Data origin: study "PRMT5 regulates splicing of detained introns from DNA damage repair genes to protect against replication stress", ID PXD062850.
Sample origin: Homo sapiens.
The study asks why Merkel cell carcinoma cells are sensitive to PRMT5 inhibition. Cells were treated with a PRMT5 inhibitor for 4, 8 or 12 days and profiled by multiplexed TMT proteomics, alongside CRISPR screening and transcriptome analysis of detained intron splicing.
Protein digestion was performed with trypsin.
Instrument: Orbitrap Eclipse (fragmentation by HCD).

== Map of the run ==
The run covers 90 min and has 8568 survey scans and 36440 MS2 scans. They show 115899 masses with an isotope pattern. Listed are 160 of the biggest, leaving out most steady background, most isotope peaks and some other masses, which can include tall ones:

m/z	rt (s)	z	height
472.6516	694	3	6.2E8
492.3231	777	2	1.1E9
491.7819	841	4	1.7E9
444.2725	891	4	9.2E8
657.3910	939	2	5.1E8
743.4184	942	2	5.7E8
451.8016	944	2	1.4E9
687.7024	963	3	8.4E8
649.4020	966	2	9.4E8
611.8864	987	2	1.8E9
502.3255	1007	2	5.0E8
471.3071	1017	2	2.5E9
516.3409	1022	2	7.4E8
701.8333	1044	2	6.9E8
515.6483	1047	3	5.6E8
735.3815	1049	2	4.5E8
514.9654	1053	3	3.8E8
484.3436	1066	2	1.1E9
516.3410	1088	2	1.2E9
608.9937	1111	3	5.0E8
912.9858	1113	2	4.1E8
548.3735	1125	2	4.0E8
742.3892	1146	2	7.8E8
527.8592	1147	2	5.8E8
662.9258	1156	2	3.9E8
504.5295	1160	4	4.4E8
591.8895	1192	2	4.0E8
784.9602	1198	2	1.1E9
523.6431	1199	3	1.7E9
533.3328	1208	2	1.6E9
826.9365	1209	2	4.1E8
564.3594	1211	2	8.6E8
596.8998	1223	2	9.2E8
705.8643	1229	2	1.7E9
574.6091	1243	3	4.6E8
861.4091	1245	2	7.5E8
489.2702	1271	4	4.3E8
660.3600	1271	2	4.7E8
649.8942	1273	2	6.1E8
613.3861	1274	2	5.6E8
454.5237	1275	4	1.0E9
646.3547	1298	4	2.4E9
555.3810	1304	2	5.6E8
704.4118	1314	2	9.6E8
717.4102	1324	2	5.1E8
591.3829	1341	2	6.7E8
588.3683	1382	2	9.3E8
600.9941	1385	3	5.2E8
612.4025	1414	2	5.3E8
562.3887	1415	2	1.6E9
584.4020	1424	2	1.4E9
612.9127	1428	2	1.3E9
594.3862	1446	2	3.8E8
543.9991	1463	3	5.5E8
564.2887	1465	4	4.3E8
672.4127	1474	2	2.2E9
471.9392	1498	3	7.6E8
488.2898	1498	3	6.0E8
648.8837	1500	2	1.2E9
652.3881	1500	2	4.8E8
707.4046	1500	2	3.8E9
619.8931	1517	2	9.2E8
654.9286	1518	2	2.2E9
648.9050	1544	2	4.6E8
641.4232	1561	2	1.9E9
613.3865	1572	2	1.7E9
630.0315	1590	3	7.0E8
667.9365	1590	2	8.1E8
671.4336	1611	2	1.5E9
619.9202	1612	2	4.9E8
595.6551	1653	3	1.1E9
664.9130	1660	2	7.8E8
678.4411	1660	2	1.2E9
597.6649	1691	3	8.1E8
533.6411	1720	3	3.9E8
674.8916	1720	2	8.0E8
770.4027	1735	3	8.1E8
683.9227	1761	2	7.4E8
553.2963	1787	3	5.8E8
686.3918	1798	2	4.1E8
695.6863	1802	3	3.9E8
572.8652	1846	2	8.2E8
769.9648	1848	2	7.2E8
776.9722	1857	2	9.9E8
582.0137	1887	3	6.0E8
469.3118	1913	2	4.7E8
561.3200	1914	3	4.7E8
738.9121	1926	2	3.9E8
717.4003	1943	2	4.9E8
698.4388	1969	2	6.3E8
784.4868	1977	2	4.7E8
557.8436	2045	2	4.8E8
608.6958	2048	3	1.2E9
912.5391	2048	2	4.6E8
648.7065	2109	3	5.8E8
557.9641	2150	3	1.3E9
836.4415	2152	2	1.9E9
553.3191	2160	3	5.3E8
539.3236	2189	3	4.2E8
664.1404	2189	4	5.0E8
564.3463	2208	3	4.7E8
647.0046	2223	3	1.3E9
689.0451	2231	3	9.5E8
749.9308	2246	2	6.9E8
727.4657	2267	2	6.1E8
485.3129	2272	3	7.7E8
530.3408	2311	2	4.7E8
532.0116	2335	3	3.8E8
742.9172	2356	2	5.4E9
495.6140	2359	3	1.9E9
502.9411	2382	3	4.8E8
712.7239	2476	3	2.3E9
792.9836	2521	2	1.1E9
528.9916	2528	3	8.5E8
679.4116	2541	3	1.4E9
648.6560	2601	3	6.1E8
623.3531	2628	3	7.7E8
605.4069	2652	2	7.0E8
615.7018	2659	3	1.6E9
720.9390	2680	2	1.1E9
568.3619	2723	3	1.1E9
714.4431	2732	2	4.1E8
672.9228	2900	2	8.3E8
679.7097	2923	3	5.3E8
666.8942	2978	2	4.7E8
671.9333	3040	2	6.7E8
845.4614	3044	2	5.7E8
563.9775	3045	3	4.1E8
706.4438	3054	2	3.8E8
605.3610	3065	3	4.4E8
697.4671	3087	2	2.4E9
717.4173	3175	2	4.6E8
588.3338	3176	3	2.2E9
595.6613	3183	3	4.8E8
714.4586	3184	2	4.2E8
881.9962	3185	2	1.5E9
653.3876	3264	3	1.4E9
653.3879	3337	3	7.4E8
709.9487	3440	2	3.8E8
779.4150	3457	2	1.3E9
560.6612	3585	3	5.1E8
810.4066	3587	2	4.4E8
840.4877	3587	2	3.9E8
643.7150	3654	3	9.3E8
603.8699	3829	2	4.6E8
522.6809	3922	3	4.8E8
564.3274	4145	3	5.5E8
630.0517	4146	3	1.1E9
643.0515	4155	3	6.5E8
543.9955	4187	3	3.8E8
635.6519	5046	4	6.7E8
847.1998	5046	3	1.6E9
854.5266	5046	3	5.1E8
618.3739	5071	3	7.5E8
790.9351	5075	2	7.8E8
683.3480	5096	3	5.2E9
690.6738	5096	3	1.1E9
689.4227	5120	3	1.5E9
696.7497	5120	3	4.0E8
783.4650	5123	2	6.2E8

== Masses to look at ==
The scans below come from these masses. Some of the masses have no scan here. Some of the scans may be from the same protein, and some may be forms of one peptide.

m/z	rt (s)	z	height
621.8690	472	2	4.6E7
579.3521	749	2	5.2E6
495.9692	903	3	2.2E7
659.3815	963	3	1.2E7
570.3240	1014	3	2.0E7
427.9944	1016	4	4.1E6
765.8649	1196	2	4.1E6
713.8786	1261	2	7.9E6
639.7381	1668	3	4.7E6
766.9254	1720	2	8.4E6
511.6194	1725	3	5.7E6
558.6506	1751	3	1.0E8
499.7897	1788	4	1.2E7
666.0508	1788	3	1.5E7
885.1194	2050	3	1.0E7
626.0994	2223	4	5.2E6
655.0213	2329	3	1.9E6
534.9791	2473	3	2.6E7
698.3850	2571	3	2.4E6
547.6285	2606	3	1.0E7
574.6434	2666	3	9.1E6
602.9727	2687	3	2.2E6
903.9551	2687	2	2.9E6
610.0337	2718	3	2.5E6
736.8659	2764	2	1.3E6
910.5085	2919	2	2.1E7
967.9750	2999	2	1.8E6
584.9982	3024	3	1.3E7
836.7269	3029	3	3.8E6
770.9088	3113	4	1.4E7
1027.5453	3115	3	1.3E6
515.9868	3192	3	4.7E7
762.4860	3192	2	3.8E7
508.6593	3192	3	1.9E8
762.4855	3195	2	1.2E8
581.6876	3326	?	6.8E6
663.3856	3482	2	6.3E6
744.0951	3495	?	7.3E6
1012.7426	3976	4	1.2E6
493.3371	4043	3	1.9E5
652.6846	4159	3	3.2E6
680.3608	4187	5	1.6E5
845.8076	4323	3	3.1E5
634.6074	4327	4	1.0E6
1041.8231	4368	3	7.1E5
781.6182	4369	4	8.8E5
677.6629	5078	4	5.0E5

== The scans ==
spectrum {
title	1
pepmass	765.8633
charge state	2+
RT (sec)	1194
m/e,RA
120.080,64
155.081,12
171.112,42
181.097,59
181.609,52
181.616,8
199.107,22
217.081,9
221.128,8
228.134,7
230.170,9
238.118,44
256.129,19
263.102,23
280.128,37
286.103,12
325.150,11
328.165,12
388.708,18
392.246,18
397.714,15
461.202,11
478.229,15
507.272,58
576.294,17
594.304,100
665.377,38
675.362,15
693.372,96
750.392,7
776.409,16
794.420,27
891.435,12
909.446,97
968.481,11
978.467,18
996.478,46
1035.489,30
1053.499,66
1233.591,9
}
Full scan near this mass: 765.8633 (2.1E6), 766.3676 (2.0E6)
Possible identities:
- [TMTpro]-SDSVTDSGPTFN - confident, 99%
Interpreted peaks: 594.304 -> b3, 909.446 -> b6, 693.372 -> b4, 1053.499 -> b8, 120.080 -> Imm-F, 181.097 -> internal-PT-H2O, 507.272 -> b2, 996.478 -> b7, 238.118 -> internal-GPT-H2O, 171.112 -> internal-PT-CO, 665.377 -> a4, 280.128 -> y2, 1035.489 -> b8-H2O, 794.420 -> b5, 263.102 -> y2-NH3, 199.107 -> internal-PT, 256.129 -> internal-GPT, 392.246 -> b1, 978.467 -> b7-H2O, 576.294 -> b3-H2O, 776.409 -> b5-H2O, 675.362 -> b4-H2O, 478.229 -> y4, 891.435 -> b6-H2O, 155.081 -> internal-GP, 461.202 -> y4-NH3, 968.481 -> a7, 217.081 -> internal-TD, 1233.591 -> b10-H2O

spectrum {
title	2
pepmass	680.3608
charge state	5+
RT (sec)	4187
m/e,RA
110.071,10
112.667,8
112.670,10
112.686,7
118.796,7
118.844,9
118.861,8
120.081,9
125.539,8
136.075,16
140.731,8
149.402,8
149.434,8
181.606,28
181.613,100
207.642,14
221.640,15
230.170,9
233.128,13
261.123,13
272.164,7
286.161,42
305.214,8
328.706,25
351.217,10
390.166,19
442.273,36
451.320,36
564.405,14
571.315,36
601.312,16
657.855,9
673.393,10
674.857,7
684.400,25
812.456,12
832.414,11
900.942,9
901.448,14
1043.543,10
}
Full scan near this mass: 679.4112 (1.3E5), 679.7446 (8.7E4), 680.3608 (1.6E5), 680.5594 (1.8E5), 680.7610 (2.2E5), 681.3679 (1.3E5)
Possible identities:
- [TMTpro]-HEIQPYEIALVHWENEELNYIK[TMTpro] and a sodium ion in place of a proton (+21.982 Da), position not fixed by the fragments - fairly confident, 90%
Interpreted peaks: 286.161 -> b2²⁺, 571.315 -> b2, 442.273 -> b1, 451.320 -> y1, 684.400 -> b3, 390.166 -> internal-PYE, 136.075 -> Imm-Y, 601.312 -> b7²⁺, 221.640 -> b1²⁺, 901.448 -> y11²⁺ M+1, 564.405 -> y2, 233.128 -> internal-PY-CO, 261.123 -> internal-PY, 812.456 -> b4, 832.414 -> y10²⁺, 110.071 -> Imm-H, 900.942 -> y11²⁺, 657.855 -> b8²⁺, 305.214 -> intact tag, 674.857 -> y8²⁺

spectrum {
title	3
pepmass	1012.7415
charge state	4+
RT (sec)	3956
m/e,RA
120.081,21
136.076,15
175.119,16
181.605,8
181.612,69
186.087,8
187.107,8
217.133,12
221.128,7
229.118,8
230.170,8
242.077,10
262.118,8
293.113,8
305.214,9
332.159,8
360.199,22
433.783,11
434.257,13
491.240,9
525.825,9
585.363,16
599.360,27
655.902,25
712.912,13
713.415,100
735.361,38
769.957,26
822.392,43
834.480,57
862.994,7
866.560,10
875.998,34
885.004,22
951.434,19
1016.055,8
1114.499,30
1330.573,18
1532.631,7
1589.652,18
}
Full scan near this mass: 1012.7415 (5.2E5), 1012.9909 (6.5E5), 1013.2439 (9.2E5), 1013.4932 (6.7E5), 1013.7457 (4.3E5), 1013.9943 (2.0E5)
Possible identities:
- [TMTpro]-EK[TMTpro]PSFIDLETFNAGSDVGSDSEYESPFMGGAR - confident, 99%
Interpreted peaks: 713.415 -> b7²⁺, 834.480 -> b9²⁺, 822.392 -> y8, 735.361 -> y7, 875.998 -> b10-H2O²⁺, 1114.499 -> y10, 599.360 -> b5²⁺, 769.957 -> b8²⁺, 655.902 -> b6²⁺, 885.004 -> b10²⁺, 360.199 -> y4, 120.081 -> Imm-F, 951.434 -> y9, 1589.652 -> y15, 1330.573 -> y12, 175.119 -> y1, 136.076 -> Imm-Y, 434.257 -> b1, 433.783 -> b2²⁺, 866.560 -> b2, 491.240 -> y5, 525.825 -> b4²⁺, 305.214 -> intact tag, 186.087 -> internal-NA, 229.118 -> internal-ID, 262.118 -> internal-FN, 293.113 -> internal-EY, 332.159 -> internal-PSF, 1532.631 -> y14

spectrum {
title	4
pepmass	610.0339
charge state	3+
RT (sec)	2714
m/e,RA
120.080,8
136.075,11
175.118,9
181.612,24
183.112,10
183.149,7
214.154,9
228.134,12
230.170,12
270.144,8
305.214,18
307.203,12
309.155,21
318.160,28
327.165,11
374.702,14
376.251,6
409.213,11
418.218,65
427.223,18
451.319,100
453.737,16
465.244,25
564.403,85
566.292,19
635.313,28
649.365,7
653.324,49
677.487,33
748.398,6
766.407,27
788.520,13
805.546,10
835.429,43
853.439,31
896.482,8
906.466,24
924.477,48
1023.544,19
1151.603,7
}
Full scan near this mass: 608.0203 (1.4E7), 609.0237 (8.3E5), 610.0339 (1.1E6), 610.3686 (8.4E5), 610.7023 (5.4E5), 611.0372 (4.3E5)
Possible identities:
- [TMTpro]-C[Carbamidomethyl]TSLSAVQIIK[TMTpro] - confident, 99%
Interpreted peaks: 451.319 -> y1, 564.403 -> y2, 653.324 -> b3, 924.477 -> b6, 835.429 -> b5-H2O, 677.487 -> y3, 853.439 -> b5, 635.313 -> b3-H2O, 766.407 -> b4, 465.244 -> b1, 906.466 -> b6-H2O, 566.292 -> b2, 1023.544 -> b7, 305.214 -> intact tag, 788.520 -> y4-NH3, 228.134 -> internal-VQ, 805.546 -> y4, 896.482 -> a6, 1151.603 -> b8, 748.398 -> b4-H2O

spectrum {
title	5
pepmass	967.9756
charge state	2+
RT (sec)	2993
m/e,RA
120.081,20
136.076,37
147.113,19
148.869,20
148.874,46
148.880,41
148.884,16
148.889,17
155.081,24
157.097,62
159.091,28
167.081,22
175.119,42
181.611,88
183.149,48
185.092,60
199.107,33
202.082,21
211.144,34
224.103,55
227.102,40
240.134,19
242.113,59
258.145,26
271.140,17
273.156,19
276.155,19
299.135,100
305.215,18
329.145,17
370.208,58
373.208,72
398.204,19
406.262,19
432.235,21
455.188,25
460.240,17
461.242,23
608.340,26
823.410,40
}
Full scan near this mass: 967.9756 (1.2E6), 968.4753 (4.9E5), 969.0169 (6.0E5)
Possible identities:
- [TMTpro]-TMAFQNDVYEWAR - leaning, 65%
- other - doubtful, 35%
Interpreted peaks: 175.119 -> y1, 823.410 -> y6, 136.076 -> Imm-Y, 159.091 -> Imm-W, 608.340 -> b3, 432.235 -> y3, 120.081 -> Imm-F, 406.262 -> b1, 305.215 -> intact tag

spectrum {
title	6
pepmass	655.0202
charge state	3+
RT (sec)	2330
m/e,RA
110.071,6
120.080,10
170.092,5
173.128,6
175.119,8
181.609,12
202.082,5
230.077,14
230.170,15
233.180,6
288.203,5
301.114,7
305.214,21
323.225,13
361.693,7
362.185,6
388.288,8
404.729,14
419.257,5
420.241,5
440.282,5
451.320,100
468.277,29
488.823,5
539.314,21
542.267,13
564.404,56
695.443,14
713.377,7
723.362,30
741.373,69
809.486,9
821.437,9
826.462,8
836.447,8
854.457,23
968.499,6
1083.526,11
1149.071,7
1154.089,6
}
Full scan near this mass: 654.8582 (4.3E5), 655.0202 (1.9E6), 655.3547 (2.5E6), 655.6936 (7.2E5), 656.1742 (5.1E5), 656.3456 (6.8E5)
Possible identities:
- [TMTpro]-YADSLNDANMLK[TMTpro] - confident, 99%
Interpreted peaks: 451.320 -> y1, 741.373 -> b4, 564.404 -> y2, 723.362 -> b4-H2O, 468.277 -> b1, 854.457 -> b5, 305.214 -> intact tag, 539.314 -> b2, 695.443 -> y3, 230.077 -> internal-ND, 1083.526 -> b7, 809.486 -> y4, 836.447 -> b5-H2O, 826.462 -> a5, 713.377 -> a4, 301.114 -> internal-NDA, 968.499 -> b6, 440.282 -> a1, 202.082 -> internal-ND-CO

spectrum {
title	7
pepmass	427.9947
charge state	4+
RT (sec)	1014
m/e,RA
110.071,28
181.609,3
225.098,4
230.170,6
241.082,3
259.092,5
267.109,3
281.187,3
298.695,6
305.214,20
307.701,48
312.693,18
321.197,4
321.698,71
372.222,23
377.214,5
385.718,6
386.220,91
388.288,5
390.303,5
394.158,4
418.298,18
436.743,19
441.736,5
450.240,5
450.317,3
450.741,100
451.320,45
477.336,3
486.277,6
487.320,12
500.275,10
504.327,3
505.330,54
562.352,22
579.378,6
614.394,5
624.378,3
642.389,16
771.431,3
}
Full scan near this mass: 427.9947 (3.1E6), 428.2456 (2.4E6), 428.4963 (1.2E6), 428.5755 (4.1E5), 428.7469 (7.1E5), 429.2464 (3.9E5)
Possible identities:
- [TMTpro]-LSHEEVMQK[TMTpro] - confident, 99%
Interpreted peaks: 450.741 -> b5²⁺, 386.220 -> b4²⁺, 321.698 -> b3²⁺, 505.330 -> b2, 451.320 -> y1, 110.071 -> Imm-H, 562.352 -> y2-NH3, 305.214 -> intact tag, 312.693 -> b3-H2O²⁺, 418.298 -> b1, 642.389 -> b3, 487.320 -> b2-H2O, 500.275 -> b6²⁺, 579.378 -> y2, 614.394 -> a3, 441.736 -> b5-H2O²⁺, 259.092 -> internal-EE, 377.214 -> b4-H2O²⁺, 390.303 -> a1, 225.098 -> internal-SH, 624.378 -> b3-H2O, 241.082 -> internal-EE-H2O, 477.336 -> a2, 771.431 -> b4, 267.109 -> internal-HE

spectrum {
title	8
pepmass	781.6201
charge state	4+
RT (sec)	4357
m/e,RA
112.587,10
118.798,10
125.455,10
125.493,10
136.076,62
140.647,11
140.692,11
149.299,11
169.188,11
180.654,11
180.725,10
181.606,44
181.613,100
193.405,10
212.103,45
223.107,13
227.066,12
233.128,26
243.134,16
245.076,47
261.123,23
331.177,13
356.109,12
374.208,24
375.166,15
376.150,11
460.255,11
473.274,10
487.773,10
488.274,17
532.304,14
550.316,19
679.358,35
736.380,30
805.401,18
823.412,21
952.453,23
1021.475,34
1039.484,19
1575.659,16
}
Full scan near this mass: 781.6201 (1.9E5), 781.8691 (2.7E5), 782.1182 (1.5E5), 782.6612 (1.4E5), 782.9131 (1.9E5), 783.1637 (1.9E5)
Possible identities:
- [TMTpro]-GSTEGSESYEEDPYLVVNPNYLLED - fairly confident, 90%
Interpreted peaks: 136.076 -> Imm-Y, 245.076 -> y2-H2O, 679.358 -> b4, 1021.475 -> b8-H2O, 736.380 -> b5, 374.208 -> internal-PYL, 952.453 -> b7, 823.412 -> b6, 1039.484 -> b8, 550.316 -> b3, 805.401 -> b6-H2O, 1575.659 -> b12, 375.166 -> internal-PNY, 532.304 -> b3-H2O, 376.150 -> internal-DPY, 473.274 -> internal-PYLV

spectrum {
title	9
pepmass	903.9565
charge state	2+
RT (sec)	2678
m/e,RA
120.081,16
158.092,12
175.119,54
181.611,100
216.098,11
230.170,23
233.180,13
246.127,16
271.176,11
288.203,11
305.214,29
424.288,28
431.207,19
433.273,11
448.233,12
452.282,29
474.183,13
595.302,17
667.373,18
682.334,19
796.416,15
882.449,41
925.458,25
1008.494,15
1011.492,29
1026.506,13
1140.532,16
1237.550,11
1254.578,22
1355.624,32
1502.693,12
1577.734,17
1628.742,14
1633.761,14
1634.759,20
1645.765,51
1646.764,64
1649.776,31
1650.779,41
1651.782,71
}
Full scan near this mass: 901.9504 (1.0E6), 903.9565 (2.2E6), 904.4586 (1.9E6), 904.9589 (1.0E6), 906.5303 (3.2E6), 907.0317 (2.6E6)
Possible identities:
- [TMTpro]-FTNEETVSFC[Carbamidomethyl]LR - confident, 99%
Interpreted peaks: 175.119 -> y1, 882.449 -> y7, 1355.624 -> y11, 1011.492 -> y8, 452.282 -> b1, 305.214 -> intact tag, 424.288 -> a1, 925.458 -> b5, 1254.578 -> y10, 682.334 -> y5, 431.207 -> y3-NH3, 667.373 -> b3, 595.302 -> y4, 1140.532 -> y9, 120.081 -> Imm-F, 796.416 -> b4, 1008.494 -> b6-H2O, 1026.506 -> b6, 474.183 -> internal-TNEE, 448.233 -> y3, 158.092 -> y1-NH3, 271.176 -> y2-NH3, 1237.550 -> y10-NH3, 288.203 -> y2, 216.098 -> internal-TN

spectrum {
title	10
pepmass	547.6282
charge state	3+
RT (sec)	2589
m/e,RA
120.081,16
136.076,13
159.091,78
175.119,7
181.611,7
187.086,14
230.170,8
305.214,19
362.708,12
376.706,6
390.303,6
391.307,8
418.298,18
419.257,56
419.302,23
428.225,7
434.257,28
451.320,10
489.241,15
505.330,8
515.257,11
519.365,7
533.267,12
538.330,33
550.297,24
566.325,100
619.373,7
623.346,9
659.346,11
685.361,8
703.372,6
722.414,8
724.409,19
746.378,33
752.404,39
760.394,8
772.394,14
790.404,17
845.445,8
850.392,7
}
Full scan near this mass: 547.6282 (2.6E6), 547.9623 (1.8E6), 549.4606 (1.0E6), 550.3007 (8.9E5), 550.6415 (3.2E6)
Possible identities:
- [TMTpro]-NFWVSGLSST[Dehydrated]TR - doubtful, 35%
- [TMTpro]-NFWVSGLSSTT[Dehydrated]R - doubtful, 35%
- [TMTpro]-NFWVSGLSS[Dehydrated]TTR - doubtful, 15%
- other - doubtful, 15%
Interpreted peaks (best match): 566.325 -> b2, 159.091 -> Imm-W, 419.257 -> b1, 752.404 -> b3, 538.330 -> a2, 305.214 -> intact tag, 724.409 -> a3, 790.404 -> y8, 120.081 -> Imm-F, 772.394 -> y8-H2O, 533.267 -> y5, 515.257 -> y5-H2O, 685.361 -> y7-H2O, 428.225 -> y4-H2O, 175.119 -> y1, 703.372 -> y7

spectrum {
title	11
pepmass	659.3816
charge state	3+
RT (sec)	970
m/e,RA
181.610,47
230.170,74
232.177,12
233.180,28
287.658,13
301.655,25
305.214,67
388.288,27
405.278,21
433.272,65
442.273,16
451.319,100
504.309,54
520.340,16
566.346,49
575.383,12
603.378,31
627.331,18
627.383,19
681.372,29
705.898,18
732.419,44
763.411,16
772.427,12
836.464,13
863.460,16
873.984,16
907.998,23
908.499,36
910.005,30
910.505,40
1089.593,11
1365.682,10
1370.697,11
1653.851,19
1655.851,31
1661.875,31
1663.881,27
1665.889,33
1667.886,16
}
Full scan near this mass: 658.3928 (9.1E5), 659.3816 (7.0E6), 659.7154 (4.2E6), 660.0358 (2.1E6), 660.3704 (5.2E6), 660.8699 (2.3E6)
Possible identities:
- [TMTpro]-QAVEMK[TMTpro]N[Deamidated]DK[TMTpro] - confident, 99%
Interpreted peaks: 451.319 -> y1, 305.214 -> intact tag, 433.272 -> b1, 504.309 -> b2, 566.346 -> y2, 732.419 -> b4, 603.378 -> b3, 681.372 -> y3, 405.278 -> a1, 705.898 -> b7²⁺, 863.460 -> b5, 763.411 -> b8²⁺, 575.383 -> a3

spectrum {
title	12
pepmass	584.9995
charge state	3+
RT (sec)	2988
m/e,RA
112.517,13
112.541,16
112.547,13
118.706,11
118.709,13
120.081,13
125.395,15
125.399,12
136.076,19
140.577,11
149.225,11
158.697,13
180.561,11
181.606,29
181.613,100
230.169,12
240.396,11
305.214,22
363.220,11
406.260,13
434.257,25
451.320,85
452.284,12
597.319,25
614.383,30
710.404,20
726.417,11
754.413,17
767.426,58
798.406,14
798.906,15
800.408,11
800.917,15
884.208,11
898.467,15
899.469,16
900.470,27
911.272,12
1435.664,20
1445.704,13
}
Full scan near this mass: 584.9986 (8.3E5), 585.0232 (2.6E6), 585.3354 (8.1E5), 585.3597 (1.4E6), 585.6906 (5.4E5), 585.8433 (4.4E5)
Possible identities:
- [TMTpro]-EYLGMLQYK[TMTpro] - confident, 99%
Interpreted peaks: 451.320 -> y1, 767.426 -> b4, 614.383 -> y2, 597.319 -> b2, 434.257 -> b1, 305.214 -> intact tag, 710.404 -> b3, 136.076 -> Imm-Y, 899.469 -> b5 M+1, 898.467 -> b5, 406.260 -> a1

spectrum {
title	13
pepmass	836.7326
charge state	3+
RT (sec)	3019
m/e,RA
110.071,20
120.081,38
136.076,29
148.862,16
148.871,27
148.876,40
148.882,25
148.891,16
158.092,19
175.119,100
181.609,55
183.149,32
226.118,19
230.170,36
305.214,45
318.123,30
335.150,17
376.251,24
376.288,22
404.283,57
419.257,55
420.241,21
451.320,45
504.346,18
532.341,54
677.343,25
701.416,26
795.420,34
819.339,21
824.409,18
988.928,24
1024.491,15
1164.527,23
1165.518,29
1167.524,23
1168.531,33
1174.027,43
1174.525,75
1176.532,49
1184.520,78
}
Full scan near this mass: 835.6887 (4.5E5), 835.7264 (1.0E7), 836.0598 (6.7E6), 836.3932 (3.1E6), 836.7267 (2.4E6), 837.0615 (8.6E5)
Possible identities:
- [TMTpro]-NLPIENTTDC[Carbamidomethyl]LSTMASVC[Carbamidomethyl]R with a sodium ion in place of a proton (+21.982 Da); the site is not settled - tentative, 40%
- other - tentative, 60%
Interpreted peaks: 175.119 -> y1, 1184.520 -> y10, 419.257 -> b1, 532.341 -> b2, 305.214 -> intact tag, 318.123 -> y2-NH3, 988.928 -> y17²⁺, 819.339 -> y14²⁺, 158.092 -> y1-NH3, 504.346 -> a2, 335.150 -> y2, 1024.491 -> y9

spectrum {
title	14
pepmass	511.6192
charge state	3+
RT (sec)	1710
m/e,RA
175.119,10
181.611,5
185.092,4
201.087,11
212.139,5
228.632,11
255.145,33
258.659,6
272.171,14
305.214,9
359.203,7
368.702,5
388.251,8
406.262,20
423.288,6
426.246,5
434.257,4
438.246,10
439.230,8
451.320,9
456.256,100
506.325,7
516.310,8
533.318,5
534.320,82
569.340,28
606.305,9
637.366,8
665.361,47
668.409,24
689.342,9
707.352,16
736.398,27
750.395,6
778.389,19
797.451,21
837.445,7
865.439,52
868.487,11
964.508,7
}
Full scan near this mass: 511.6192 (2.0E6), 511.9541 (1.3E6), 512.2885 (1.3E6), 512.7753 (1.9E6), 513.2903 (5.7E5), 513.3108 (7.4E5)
Possible identities:
- [TMTpro]-TQMAEVLPSPR - confident, 99%
Interpreted peaks: 456.256 -> y4, 534.320 -> b2, 865.439 -> b5, 665.361 -> b3, 255.145 -> y2-NH3, 569.340 -> y5, 736.398 -> b4, 668.409 -> y6, 797.451 -> y7, 406.262 -> b1, 272.171 -> y2, 228.632 -> y4²⁺, 201.087 -> internal-AE, 868.487 -> y8, 175.119 -> y1, 438.246 -> y4-H2O, 305.214 -> intact tag, 439.230 -> y4-NH3, 637.366 -> a3, 516.310 -> b2-H2O, 964.508 -> b6, 359.203 -> y3, 837.445 -> a5, 506.325 -> a2, 185.092 -> internal-PS

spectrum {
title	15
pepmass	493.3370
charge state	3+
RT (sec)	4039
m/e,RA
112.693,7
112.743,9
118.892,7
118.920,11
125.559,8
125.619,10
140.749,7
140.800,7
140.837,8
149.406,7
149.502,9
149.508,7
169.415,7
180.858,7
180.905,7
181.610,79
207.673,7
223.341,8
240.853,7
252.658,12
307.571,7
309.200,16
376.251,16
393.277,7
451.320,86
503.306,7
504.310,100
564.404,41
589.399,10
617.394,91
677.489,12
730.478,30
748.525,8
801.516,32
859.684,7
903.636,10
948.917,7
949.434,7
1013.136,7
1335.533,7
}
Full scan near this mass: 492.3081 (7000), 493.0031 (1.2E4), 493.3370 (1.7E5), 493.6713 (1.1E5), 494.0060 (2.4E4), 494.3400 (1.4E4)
Possible identities:
- [TMTpro]-AQILALLK[TMTpro] - confident, 99%
Interpreted peaks: 504.310 -> b2, 617.394 -> b3, 451.320 -> y1, 564.404 -> y2, 801.516 -> b5, 730.478 -> b4, 376.251 -> b1, 677.489 -> y3, 589.399 -> a3, 748.525 -> y4

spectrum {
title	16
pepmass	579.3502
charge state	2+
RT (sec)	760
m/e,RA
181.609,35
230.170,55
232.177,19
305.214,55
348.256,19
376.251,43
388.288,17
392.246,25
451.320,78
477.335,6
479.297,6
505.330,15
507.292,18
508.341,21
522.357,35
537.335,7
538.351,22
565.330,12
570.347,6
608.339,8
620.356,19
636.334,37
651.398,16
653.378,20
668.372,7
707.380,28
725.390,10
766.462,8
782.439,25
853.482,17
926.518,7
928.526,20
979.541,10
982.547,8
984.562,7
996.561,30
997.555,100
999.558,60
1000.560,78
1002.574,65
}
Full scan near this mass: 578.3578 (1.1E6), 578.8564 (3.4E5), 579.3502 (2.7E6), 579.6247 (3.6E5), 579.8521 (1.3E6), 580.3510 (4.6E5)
Possible identities: not identified

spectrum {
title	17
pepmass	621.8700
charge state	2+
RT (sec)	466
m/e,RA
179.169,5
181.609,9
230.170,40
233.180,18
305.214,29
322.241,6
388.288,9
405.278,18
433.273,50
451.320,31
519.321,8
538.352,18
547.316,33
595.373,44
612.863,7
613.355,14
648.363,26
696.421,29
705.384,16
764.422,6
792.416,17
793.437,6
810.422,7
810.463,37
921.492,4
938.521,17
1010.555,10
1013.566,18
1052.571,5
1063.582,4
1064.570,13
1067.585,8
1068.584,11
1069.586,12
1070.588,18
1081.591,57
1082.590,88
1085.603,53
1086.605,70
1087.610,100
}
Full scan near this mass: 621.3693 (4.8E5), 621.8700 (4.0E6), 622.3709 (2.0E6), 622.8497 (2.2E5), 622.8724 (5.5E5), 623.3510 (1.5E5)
Possible identities: no confident match

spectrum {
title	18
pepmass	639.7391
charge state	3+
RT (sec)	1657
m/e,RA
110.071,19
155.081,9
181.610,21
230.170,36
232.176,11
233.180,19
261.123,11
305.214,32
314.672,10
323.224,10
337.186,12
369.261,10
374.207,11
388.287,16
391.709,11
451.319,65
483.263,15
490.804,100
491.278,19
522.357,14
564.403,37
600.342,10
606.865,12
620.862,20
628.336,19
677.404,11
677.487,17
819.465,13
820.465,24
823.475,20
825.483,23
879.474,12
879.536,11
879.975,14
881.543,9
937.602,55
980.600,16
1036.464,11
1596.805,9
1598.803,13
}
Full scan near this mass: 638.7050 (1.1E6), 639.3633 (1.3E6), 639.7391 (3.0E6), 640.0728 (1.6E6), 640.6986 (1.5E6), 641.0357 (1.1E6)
Possible identities:
- [TMTpro]-K[TMTpro]QDPYLLK[TMTpro] - confident, 99%
Interpreted peaks: 490.804 -> b3²⁺, 451.319 -> y1, 937.602 -> y5, 564.403 -> y2, 305.214 -> intact tag, 620.862 -> b5²⁺, 677.487 -> y3, 980.600 -> b3, 261.123 -> internal-PY, 374.207 -> internal-PYL, 677.404 -> b6²⁺, 369.261 -> b1²⁺

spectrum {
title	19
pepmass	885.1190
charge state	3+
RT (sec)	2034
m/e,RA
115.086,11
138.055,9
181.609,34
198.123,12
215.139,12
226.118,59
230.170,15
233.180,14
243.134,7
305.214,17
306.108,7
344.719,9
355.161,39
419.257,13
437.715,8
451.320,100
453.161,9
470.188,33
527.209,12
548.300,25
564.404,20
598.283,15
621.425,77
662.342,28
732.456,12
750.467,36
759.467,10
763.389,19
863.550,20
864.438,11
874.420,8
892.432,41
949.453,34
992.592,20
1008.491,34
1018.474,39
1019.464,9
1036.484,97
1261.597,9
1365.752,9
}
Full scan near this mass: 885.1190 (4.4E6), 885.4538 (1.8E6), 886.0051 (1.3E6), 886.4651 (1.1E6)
Possible identities:
- [TMTpro]-NENTEGSPQEDGVELEGLK[TMTpro] - confident, 99%
Interpreted peaks: 451.320 -> y1, 1036.484 -> b7, 621.425 -> y3, 226.118 -> internal-PQ, 892.432 -> b5, 1018.474 -> b7-H2O, 355.161 -> internal-PQE, 750.467 -> y4, 1008.491 -> a7, 949.453 -> b6, 470.188 -> internal-PQED, 662.342 -> b3, 548.300 -> b2, 564.404 -> y2, 863.550 -> y5, 992.592 -> y6, 763.389 -> b4, 305.214 -> intact tag, 419.257 -> b1, 527.209 -> internal-PQEDG, 198.123 -> internal-PQ-CO, 732.456 -> y4-H2O, 215.139 -> internal-EL-CO, 864.438 -> a5, 1019.464 -> b7-NH3, 1261.597 -> b9, 874.420 -> b5-H2O, 243.134 -> internal-EL

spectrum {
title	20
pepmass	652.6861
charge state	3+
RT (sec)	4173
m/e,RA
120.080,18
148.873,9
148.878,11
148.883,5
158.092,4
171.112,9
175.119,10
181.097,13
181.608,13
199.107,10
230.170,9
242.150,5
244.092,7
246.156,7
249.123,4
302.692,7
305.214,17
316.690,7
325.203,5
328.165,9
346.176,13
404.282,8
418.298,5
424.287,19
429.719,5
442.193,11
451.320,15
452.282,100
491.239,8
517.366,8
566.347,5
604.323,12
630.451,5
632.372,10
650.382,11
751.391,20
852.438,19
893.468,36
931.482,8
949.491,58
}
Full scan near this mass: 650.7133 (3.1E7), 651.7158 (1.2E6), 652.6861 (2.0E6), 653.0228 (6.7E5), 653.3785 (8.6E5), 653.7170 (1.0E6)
Possible identities:
- [TMTpro]-FPTQDLPTFIQMGR selected as M+1 - fairly confident, 90%
Interpreted peaks: 452.282 -> b1, 949.491 -> y8, 893.468 -> b5, 751.391 -> y6, 424.287 -> a1, 852.438 -> y7, 120.080 -> Imm-F, 305.214 -> intact tag, 181.097 -> internal-PT-H2O, 346.176 -> internal-PTF, 604.323 -> y5, 442.193 -> internal-PTQD, 650.382 -> b3, 632.372 -> b3-H2O, 175.119 -> y1, 199.107 -> internal-PT, 171.112 -> internal-PT-CO, 328.165 -> internal-PTF-H2O, 491.239 -> y4, 931.482 -> y8-H2O, 244.092 -> internal-QD, 242.150 -> internal-IQ, 249.123 -> internal-TF, 158.092 -> y1-NH3

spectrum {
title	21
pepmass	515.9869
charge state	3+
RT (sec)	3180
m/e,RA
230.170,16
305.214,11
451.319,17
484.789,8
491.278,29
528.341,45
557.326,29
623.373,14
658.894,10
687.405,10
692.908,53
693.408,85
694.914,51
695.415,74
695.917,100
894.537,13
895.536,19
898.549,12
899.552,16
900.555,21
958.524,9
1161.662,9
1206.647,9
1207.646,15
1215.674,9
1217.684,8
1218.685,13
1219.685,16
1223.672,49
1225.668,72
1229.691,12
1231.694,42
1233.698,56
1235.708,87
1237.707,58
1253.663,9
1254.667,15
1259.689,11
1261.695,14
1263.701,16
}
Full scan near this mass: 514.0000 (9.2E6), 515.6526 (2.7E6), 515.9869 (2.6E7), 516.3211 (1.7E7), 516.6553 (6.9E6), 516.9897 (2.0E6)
Possible identities: unassigned

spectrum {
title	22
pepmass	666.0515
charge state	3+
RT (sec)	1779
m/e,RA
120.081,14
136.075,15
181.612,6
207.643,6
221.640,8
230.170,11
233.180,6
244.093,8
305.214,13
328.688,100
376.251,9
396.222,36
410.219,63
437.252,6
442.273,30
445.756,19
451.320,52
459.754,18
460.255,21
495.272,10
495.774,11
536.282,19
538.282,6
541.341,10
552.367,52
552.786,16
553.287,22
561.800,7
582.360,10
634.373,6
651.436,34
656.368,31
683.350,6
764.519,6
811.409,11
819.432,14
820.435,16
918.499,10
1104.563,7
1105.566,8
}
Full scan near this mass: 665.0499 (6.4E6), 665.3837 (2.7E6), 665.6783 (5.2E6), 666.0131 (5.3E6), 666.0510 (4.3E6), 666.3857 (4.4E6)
Possible identities:
- [TMTpro]-HVDYVADQIVTK[TMTpro] - confident, 99%
Interpreted peaks: 328.688 -> b3²⁺, 410.219 -> b4²⁺, 451.320 -> y1, 552.367 -> y2, 651.436 -> y3, 656.368 -> b3, 442.273 -> b1, 553.287 -> b7²⁺ M+1, 459.754 -> b5²⁺, 552.786 -> b7²⁺, 136.075 -> Imm-Y, 819.432 -> b4, 305.214 -> intact tag, 495.774 -> b6²⁺ M+1, 541.341 -> b2, 495.272 -> b6²⁺, 918.499 -> b5, 1105.566 -> b7 M+1, 244.093 -> internal-DQ, 221.640 -> b1²⁺, 1104.563 -> b7, 764.519 -> y4

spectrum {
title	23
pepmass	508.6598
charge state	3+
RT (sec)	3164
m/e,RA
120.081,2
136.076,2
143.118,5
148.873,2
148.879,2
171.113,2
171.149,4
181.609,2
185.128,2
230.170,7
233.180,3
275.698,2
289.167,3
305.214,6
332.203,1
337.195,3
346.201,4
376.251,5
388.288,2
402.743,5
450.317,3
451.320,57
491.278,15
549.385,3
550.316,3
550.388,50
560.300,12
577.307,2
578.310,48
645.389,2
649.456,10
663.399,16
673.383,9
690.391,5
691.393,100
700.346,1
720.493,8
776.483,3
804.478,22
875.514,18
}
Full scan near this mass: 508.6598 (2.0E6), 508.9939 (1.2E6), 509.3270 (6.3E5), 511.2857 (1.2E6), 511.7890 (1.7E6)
Possible identities:
- [TMTpro]-ADSLLAVVK[TMTpro] - confident, 99%
Interpreted peaks: 691.393 -> b4, 451.320 -> y1, 550.388 -> y2, 578.310 -> b3, 804.478 -> b5, 875.514 -> b6, 663.399 -> a4, 491.278 -> b2, 560.300 -> b3-H2O, 649.456 -> y3, 673.383 -> b4-H2O, 720.493 -> y4, 305.214 -> intact tag, 143.118 -> internal-AV-CO, 376.251 -> b1, 550.316 -> a3, 776.483 -> a5, 171.113 -> internal-AV, 185.128 -> internal-LA, 275.698 -> y2²⁺

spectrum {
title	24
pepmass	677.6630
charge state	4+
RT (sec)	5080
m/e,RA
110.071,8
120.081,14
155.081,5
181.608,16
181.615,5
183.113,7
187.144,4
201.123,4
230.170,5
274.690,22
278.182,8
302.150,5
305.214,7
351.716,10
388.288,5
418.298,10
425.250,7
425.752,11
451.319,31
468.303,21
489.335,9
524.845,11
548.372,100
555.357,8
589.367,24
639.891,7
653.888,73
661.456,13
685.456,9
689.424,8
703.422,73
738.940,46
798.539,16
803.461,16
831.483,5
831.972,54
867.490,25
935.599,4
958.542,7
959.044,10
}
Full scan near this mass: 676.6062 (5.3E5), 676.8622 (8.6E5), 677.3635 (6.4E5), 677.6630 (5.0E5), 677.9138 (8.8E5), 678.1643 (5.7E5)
Possible identities:
- [TMTpro]-IAPVLHLEEVAEGAVTILPK[TMTpro] - confident, 99%
Interpreted peaks: 548.372 -> y2, 653.888 -> b9²⁺, 703.422 -> b10²⁺, 831.972 -> b13²⁺, 738.940 -> b11²⁺, 451.319 -> y1, 867.490 -> b14²⁺, 589.367 -> b8²⁺, 274.690 -> y2²⁺, 468.303 -> b6²⁺, 798.539 -> b5, 803.461 -> b12²⁺, 661.456 -> y3, 524.845 -> b7²⁺, 959.044 -> b16-H2O²⁺ M+1, 418.298 -> b1, 685.456 -> b4, 489.335 -> b2, 110.071 -> Imm-H, 958.542 -> b16-H2O²⁺, 305.214 -> intact tag, 183.113 -> internal-VT-H2O, 935.599 -> b6, 201.123 -> internal-VT

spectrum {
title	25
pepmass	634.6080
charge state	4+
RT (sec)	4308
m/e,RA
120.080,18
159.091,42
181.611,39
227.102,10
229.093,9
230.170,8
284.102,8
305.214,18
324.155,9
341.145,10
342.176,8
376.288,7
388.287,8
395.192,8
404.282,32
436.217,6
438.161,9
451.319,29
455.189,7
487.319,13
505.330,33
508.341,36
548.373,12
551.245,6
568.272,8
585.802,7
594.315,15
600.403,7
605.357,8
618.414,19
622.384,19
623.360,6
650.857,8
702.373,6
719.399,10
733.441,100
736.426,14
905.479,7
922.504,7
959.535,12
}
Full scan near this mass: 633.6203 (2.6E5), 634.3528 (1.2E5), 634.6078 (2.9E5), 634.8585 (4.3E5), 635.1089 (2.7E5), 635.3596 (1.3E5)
Possible identities:
- [TMTpro]-VTIDPENNLISIWNNGK[TMTpro] - confident, 99%
Interpreted peaks: 733.441 -> b4, 159.091 -> Imm-W, 508.341 -> y2, 505.330 -> b2, 404.282 -> b1, 451.319 -> y1, 618.414 -> b3, 622.384 -> y3, 305.214 -> intact tag, 736.426 -> y4, 487.319 -> b2-H2O, 959.535 -> b6, 719.399 -> y4-NH3, 341.145 -> internal-PEN, 227.102 -> internal-PE, 229.093 -> internal-NN, 342.176 -> internal-NNL, 568.272 -> internal-PENNL, 605.357 -> y3-NH3, 455.189 -> internal-PENN, 600.403 -> b3-H2O, 922.504 -> y5, 376.288 -> a1, 905.479 -> y5-NH3

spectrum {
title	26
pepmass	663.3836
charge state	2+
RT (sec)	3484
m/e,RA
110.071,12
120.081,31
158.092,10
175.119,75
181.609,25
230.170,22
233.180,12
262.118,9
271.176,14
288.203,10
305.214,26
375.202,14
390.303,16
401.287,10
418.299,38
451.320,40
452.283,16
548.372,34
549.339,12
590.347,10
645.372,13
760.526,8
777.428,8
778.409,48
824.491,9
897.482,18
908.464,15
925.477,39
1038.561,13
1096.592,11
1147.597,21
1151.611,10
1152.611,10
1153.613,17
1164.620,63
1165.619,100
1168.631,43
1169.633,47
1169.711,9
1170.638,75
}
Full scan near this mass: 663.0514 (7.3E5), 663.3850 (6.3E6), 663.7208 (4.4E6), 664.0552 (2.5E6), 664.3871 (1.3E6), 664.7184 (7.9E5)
Possible identities:
- [TMTpro]-LMDNFLIR - confident, 99%
Interpreted peaks: 175.119 -> y1, 778.409 -> b4, 925.477 -> b5, 418.299 -> b1, 120.081 -> Imm-F, 305.214 -> intact tag, 897.482 -> a5, 390.303 -> a1, 908.464 -> y7, 271.176 -> y2-NH3, 375.202 -> internal-NFL, 645.372 -> y5-NH3, 1038.561 -> b6, 549.339 -> b2, 158.092 -> y1-NH3, 401.287 -> y3, 288.203 -> y2, 777.428 -> y6

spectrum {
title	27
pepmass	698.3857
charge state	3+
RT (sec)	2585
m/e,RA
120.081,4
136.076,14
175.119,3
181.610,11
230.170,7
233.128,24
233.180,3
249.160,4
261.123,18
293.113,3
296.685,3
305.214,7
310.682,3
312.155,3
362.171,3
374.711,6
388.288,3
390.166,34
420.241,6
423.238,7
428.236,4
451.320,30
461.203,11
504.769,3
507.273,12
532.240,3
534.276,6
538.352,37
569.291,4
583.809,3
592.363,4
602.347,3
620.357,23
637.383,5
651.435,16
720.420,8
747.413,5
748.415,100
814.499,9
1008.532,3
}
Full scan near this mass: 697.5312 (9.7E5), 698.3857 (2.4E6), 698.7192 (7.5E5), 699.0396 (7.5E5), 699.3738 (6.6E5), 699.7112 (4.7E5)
Possible identities:
- [TMTpro]-DSLQPYEAAYLSK[TMTpro] - confident, 99%
Interpreted peaks: 748.415 -> b4, 538.352 -> y2, 390.166 -> internal-PYE, 451.320 -> y1, 233.128 -> internal-PY-CO, 620.357 -> b3, 261.123 -> internal-PY, 651.435 -> y3, 136.076 -> Imm-Y, 507.273 -> b2, 461.203 -> internal-PYEA, 814.499 -> y4, 720.420 -> a4, 305.214 -> intact tag, 420.241 -> b1, 592.363 -> a3, 1008.532 -> b6, 293.113 -> internal-YE, 532.240 -> internal-PYEAA, 602.347 -> b3-H2O

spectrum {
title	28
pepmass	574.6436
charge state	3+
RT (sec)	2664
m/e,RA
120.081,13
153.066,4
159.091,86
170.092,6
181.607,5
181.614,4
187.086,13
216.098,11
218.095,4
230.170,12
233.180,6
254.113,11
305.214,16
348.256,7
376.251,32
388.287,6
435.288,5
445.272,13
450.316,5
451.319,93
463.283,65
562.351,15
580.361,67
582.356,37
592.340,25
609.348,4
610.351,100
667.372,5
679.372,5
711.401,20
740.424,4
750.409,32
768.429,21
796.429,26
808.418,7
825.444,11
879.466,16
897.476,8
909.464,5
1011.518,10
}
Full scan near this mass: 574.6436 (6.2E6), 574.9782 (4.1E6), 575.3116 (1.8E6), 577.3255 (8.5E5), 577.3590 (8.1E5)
Possible identities:
- [TMTpro]-ASFWTNMEK[TMTpro] - confident, 99%
Interpreted peaks: 610.351 -> b3, 451.319 -> y1, 159.091 -> Imm-W, 580.361 -> y2, 463.283 -> b2, 582.356 -> a3, 376.251 -> b1, 796.429 -> b4, 592.340 -> b3-H2O, 711.401 -> y3, 305.214 -> intact tag, 879.466 -> b5-H2O, 562.351 -> y2-H2O, 120.081 -> Imm-F, 445.272 -> b2-H2O, 216.098 -> internal-TN, 825.444 -> y4, 1011.518 -> b6, 897.476 -> b5, 808.418 -> y4-NH3, 348.256 -> a1, 435.288 -> a2, 909.464 -> y5-NH3

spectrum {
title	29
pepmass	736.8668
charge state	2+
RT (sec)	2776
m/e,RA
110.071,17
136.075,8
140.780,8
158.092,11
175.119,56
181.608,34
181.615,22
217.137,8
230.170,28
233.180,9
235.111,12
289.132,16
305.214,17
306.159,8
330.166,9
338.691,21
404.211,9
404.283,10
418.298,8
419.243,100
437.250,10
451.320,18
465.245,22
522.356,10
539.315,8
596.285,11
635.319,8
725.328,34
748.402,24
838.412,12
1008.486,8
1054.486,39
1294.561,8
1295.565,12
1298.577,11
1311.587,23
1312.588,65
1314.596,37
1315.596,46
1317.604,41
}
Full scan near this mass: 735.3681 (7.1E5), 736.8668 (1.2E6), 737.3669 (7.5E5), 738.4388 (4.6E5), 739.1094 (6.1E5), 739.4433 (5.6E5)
Possible identities:
- [TMTpro]-C[Carbamidomethyl]MELTDLMR - confident, 99%
Interpreted peaks: 419.243 -> y3, 175.119 -> y1, 1054.486 -> b6, 725.328 -> b3, 748.402 -> y6, 465.245 -> b1, 305.214 -> intact tag, 289.132 -> y2-NH3, 838.412 -> b4, 158.092 -> y1-NH3, 596.285 -> b2, 437.250 -> a1, 330.166 -> internal-LTD, 1008.486 -> y8, 306.159 -> y2, 635.319 -> y5

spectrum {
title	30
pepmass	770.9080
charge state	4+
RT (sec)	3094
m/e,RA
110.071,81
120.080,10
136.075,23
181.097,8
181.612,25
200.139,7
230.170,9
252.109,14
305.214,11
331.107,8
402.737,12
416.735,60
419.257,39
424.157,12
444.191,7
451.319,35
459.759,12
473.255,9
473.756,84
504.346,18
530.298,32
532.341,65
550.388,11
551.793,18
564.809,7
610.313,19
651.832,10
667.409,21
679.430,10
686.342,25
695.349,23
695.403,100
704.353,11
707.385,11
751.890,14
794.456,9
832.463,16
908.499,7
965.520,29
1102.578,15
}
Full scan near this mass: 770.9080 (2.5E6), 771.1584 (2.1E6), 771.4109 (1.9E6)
Possible identities:
- [TMTpro]-NLYHNLC[Carbamidomethyl]TSLFPTIHGNDEVK[TMTpro] - confident, 99%
Interpreted peaks: 695.403 -> b3, 473.756 -> b5²⁺, 110.071 -> Imm-H, 532.341 -> b2, 416.735 -> b4²⁺, 419.257 -> b1, 451.319 -> y1, 530.298 -> b6²⁺, 965.520 -> y6, 136.075 -> Imm-Y, 695.349 -> b9-H2O²⁺, 667.409 -> a3, 610.313 -> b7²⁺, 504.346 -> a2, 551.793 -> y7²⁺, 832.463 -> b4, 1102.578 -> y7, 751.890 -> b10-H2O²⁺, 252.109 -> internal-HN, 424.157 -> internal-HGND, 305.214 -> intact tag, 550.388 -> y2, 707.385 -> y10²⁺, 704.353 -> b9²⁺, 651.832 -> b8-H2O²⁺, 120.080 -> Imm-F, 679.430 -> y3, 794.456 -> y4, 908.499 -> y5

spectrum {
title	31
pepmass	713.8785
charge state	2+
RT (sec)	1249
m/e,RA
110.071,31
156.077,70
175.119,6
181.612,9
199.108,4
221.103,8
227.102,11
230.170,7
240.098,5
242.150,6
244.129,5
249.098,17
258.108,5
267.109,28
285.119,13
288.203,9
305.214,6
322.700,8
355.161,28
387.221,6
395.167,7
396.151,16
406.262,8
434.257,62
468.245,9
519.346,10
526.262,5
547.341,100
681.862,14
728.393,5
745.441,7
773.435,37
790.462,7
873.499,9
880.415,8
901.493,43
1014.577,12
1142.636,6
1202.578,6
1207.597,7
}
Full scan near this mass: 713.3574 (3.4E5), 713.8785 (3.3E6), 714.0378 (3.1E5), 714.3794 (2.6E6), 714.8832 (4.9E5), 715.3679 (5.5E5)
Possible identities:
- [TMTpro]-ELPEQLQEH - confident, 99%
Interpreted peaks: 547.341 -> b2, 156.077 -> y1, 434.257 -> b1, 901.493 -> b5, 773.435 -> b4, 110.071 -> Imm-H, 267.109 -> y2-H2O, 355.161 -> internal-PEQ, 396.151 -> y3-NH3, 285.119 -> y2, 1014.577 -> b6, 227.102 -> internal-PE, 519.346 -> a2, 873.499 -> a5, 468.245 -> internal-LPEQ, 406.262 -> a1, 880.415 -> y7, 395.167 -> y3-H2O, 745.441 -> a4, 305.214 -> intact tag, 242.150 -> internal-QL, 1142.636 -> b7, 240.098 -> internal-EQ-H2O, 258.108 -> internal-EQ, 526.262 -> y4, 199.108 -> internal-PE-CO

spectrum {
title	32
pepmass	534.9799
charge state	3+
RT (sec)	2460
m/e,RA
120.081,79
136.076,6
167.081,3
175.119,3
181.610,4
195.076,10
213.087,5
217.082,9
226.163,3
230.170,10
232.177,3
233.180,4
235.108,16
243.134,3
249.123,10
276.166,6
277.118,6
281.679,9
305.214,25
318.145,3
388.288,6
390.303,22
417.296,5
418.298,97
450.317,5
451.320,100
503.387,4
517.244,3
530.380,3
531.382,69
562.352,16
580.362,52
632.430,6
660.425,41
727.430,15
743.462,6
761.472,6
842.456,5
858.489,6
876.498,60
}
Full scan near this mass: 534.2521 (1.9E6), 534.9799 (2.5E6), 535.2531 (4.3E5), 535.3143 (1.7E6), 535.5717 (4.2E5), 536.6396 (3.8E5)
Possible identities:
- [TMTpro]-IIETDFEK[TMTpro] - confident, 99%
Interpreted peaks: 451.320 -> y1, 418.298 -> b1, 120.081 -> Imm-F, 531.382 -> b2, 876.498 -> b5, 580.362 -> y2, 660.425 -> b3, 305.214 -> intact tag, 390.303 -> a1, 562.352 -> y2-H2O, 727.430 -> y3, 249.123 -> internal-FE-CO, 281.679 -> y2-H2O²⁺, 217.082 -> internal-TD, 632.430 -> a3, 858.489 -> b5-H2O, 761.472 -> b4, 743.462 -> b4-H2O, 277.118 -> internal-FE, 842.456 -> y4, 503.387 -> a2, 243.134 -> internal-IE, 226.163 -> y1²⁺

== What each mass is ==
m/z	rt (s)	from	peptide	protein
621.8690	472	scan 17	unknown	-
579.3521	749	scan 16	unknown	-
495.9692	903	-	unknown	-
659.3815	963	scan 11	[TMTpro]-QAVEMK[TMTpro]N[Deamidated]DK[TMTpro]	HNRNPC
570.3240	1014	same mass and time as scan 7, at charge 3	[TMTpro]-LSHEEVMQK[TMTpro]	RMND1
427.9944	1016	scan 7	[TMTpro]-LSHEEVMQK[TMTpro]	RMND1
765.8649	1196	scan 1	[TMTpro]-SDSVTDSGPTFN	TOP2A
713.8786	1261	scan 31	[TMTpro]-ELPEQLQEH	SAFB
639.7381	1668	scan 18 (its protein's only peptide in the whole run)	[TMTpro]-K[TMTpro]QDPYLLK[TMTpro]	TBL2 (rests on one peptide)
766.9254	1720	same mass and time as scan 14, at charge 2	[TMTpro]-TQMAEVLPSPR	TOP2A
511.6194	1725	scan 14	[TMTpro]-TQMAEVLPSPR	TOP2A
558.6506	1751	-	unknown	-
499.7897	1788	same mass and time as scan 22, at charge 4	[TMTpro]-HVDYVADQIVTK[TMTpro]	TOP2A
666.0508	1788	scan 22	[TMTpro]-HVDYVADQIVTK[TMTpro]	TOP2A
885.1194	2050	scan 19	[TMTpro]-NENTEGSPQEDGVELEGLK[TMTpro]	TOP2A
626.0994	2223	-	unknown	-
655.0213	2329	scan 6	[TMTpro]-YADSLNDANMLK[TMTpro]	MYO5C
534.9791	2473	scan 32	[TMTpro]-IIETDFEK[TMTpro]	SLC39A3
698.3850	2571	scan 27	[TMTpro]-DSLQPYEAAYLSK[TMTpro]	COG5
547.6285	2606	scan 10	[TMTpro]-NFWVSGLSST[Dehydrated]TR (site uncertain)	SAFB
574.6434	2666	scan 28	[TMTpro]-ASFWTNMEK[TMTpro]	COG5
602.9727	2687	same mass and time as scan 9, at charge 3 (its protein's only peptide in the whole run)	[TMTpro]-FTNEETVSFC[Carbamidomethyl]LR	CYRIB (rests on one peptide)
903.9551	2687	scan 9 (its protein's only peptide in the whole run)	[TMTpro]-FTNEETVSFC[Carbamidomethyl]LR	CYRIB (rests on one peptide)
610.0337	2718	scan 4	[TMTpro]-C[Carbamidomethyl]TSLSAVQIIK[TMTpro]	MYO5C
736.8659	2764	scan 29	[TMTpro]-C[Carbamidomethyl]MELTDLMR	RMND1
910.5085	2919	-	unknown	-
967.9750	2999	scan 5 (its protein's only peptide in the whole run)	[TMTpro]-TMAFQNDVYEWAR (uncertain)	SCD, if the peptide is right (rests on one peptide)
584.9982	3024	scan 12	[TMTpro]-EYLGMLQYK[TMTpro]	MYO5C
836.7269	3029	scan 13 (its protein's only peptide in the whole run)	[TMTpro]-NLPIENTTDC[Carbamidomethyl]LSTMASVC[Carbamidomethyl]R and a sodium ion in place of a proton (+21.982 Da), position not fixed by the fragments (only a guess)	CYRIB, if the peptide is right (rests on one peptide)
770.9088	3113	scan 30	[TMTpro]-NLYHNLC[Carbamidomethyl]TSLFPTIHGNDEVK[TMTpro]	MCM6
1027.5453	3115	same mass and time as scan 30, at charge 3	[TMTpro]-NLYHNLC[Carbamidomethyl]TSLFPTIHGNDEVK[TMTpro]	MCM6
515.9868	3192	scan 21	unknown	-
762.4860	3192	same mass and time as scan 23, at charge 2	[TMTpro]-ADSLLAVVK[TMTpro]	SAFB (or a close relative)
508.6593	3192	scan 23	[TMTpro]-ADSLLAVVK[TMTpro]	SAFB (or a close relative)
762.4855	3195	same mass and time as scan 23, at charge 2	[TMTpro]-ADSLLAVVK[TMTpro]	SAFB (or a close relative)
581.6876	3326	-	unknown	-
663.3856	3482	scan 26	[TMTpro]-LMDNFLIR	RAD18
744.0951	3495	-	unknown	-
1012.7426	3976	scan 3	[TMTpro]-EK[TMTpro]PSFIDLETFNAGSDVGSDSEYESPFMGGAR	SLC39A3
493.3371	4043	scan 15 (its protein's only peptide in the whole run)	[TMTpro]-AQILALLK[TMTpro]	ZGRF1 (rests on one peptide)
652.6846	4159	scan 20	[TMTpro]-FPTQDLPTFIQMGR selected as M+1	-
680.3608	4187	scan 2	[TMTpro]-HEIQPYEIALVHWENEELNYIK[TMTpro] and a sodium ion in place of a proton (+21.982 Da), position not fixed by the fragments	RMND1
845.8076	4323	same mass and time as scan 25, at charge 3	[TMTpro]-VTIDPENNLISIWNNGK[TMTpro]	TOP2A
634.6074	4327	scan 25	[TMTpro]-VTIDPENNLISIWNNGK[TMTpro]	TOP2A
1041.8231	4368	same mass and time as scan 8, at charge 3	[TMTpro]-GSTEGSESYEEDPYLVVNPNYLLED	MCM6
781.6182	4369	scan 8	[TMTpro]-GSTEGSESYEEDPYLVVNPNYLLED	MCM6
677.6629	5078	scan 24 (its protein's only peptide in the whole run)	[TMTpro]-IAPVLHLEEVAEGAVTILPK[TMTpro]	GRM4 (rests on one peptide)

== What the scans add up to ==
- Scans 1, 14, 19, 22 and 25: 5 peptides of DNA topoisomerase 2-alpha (TOP2A, P11388). These scans cover residues 107-123, 325-336, 1115-1126, 1205-1215 and 1241-1259 of its 1531 residues.
- Scans 2, 7 and 29: 3 peptides of Required for meiotic nuclear division protein 1 homolog (RMND1, Q9NWS8). These scans cover residues 254-275, 344-352 and 409-417 of its 449 residues.
- Scans 3 and 32: 2 peptides of Zinc transporter ZIP3 (SLC39A3, Q9BRY0). These scans cover residues 29-36 and 111-142 of its 314 residues.
- Scans 4, 6 and 12: 3 peptides of Unconventional myosin-Vc (MYO5C, Q9NQX4). These scans cover residues 1359-1367, 1406-1417 and 1658-1668 of its 1742 residues.
- Scans 8 and 30: 2 peptides of DNA replication licensing factor MCM6 (MCM6, Q14566). These scans cover residues 345-365 and 797-821 of its 821 residues.
- Scans 10, 23 and 31: 3 peptides of Scaffold attachment factor B1 (SAFB, Q15424). These scans cover residues 173-181, 286-294 and 407-418 of its 915 residues. 1 of the peptides could also come from a close relative.
- Scans 27 and 28: 2 peptides of Conserved oligomeric Golgi complex subunit 5 (COG5, Q9UP83). These scans cover residues 328-336 and 476-488 of its 860 residues.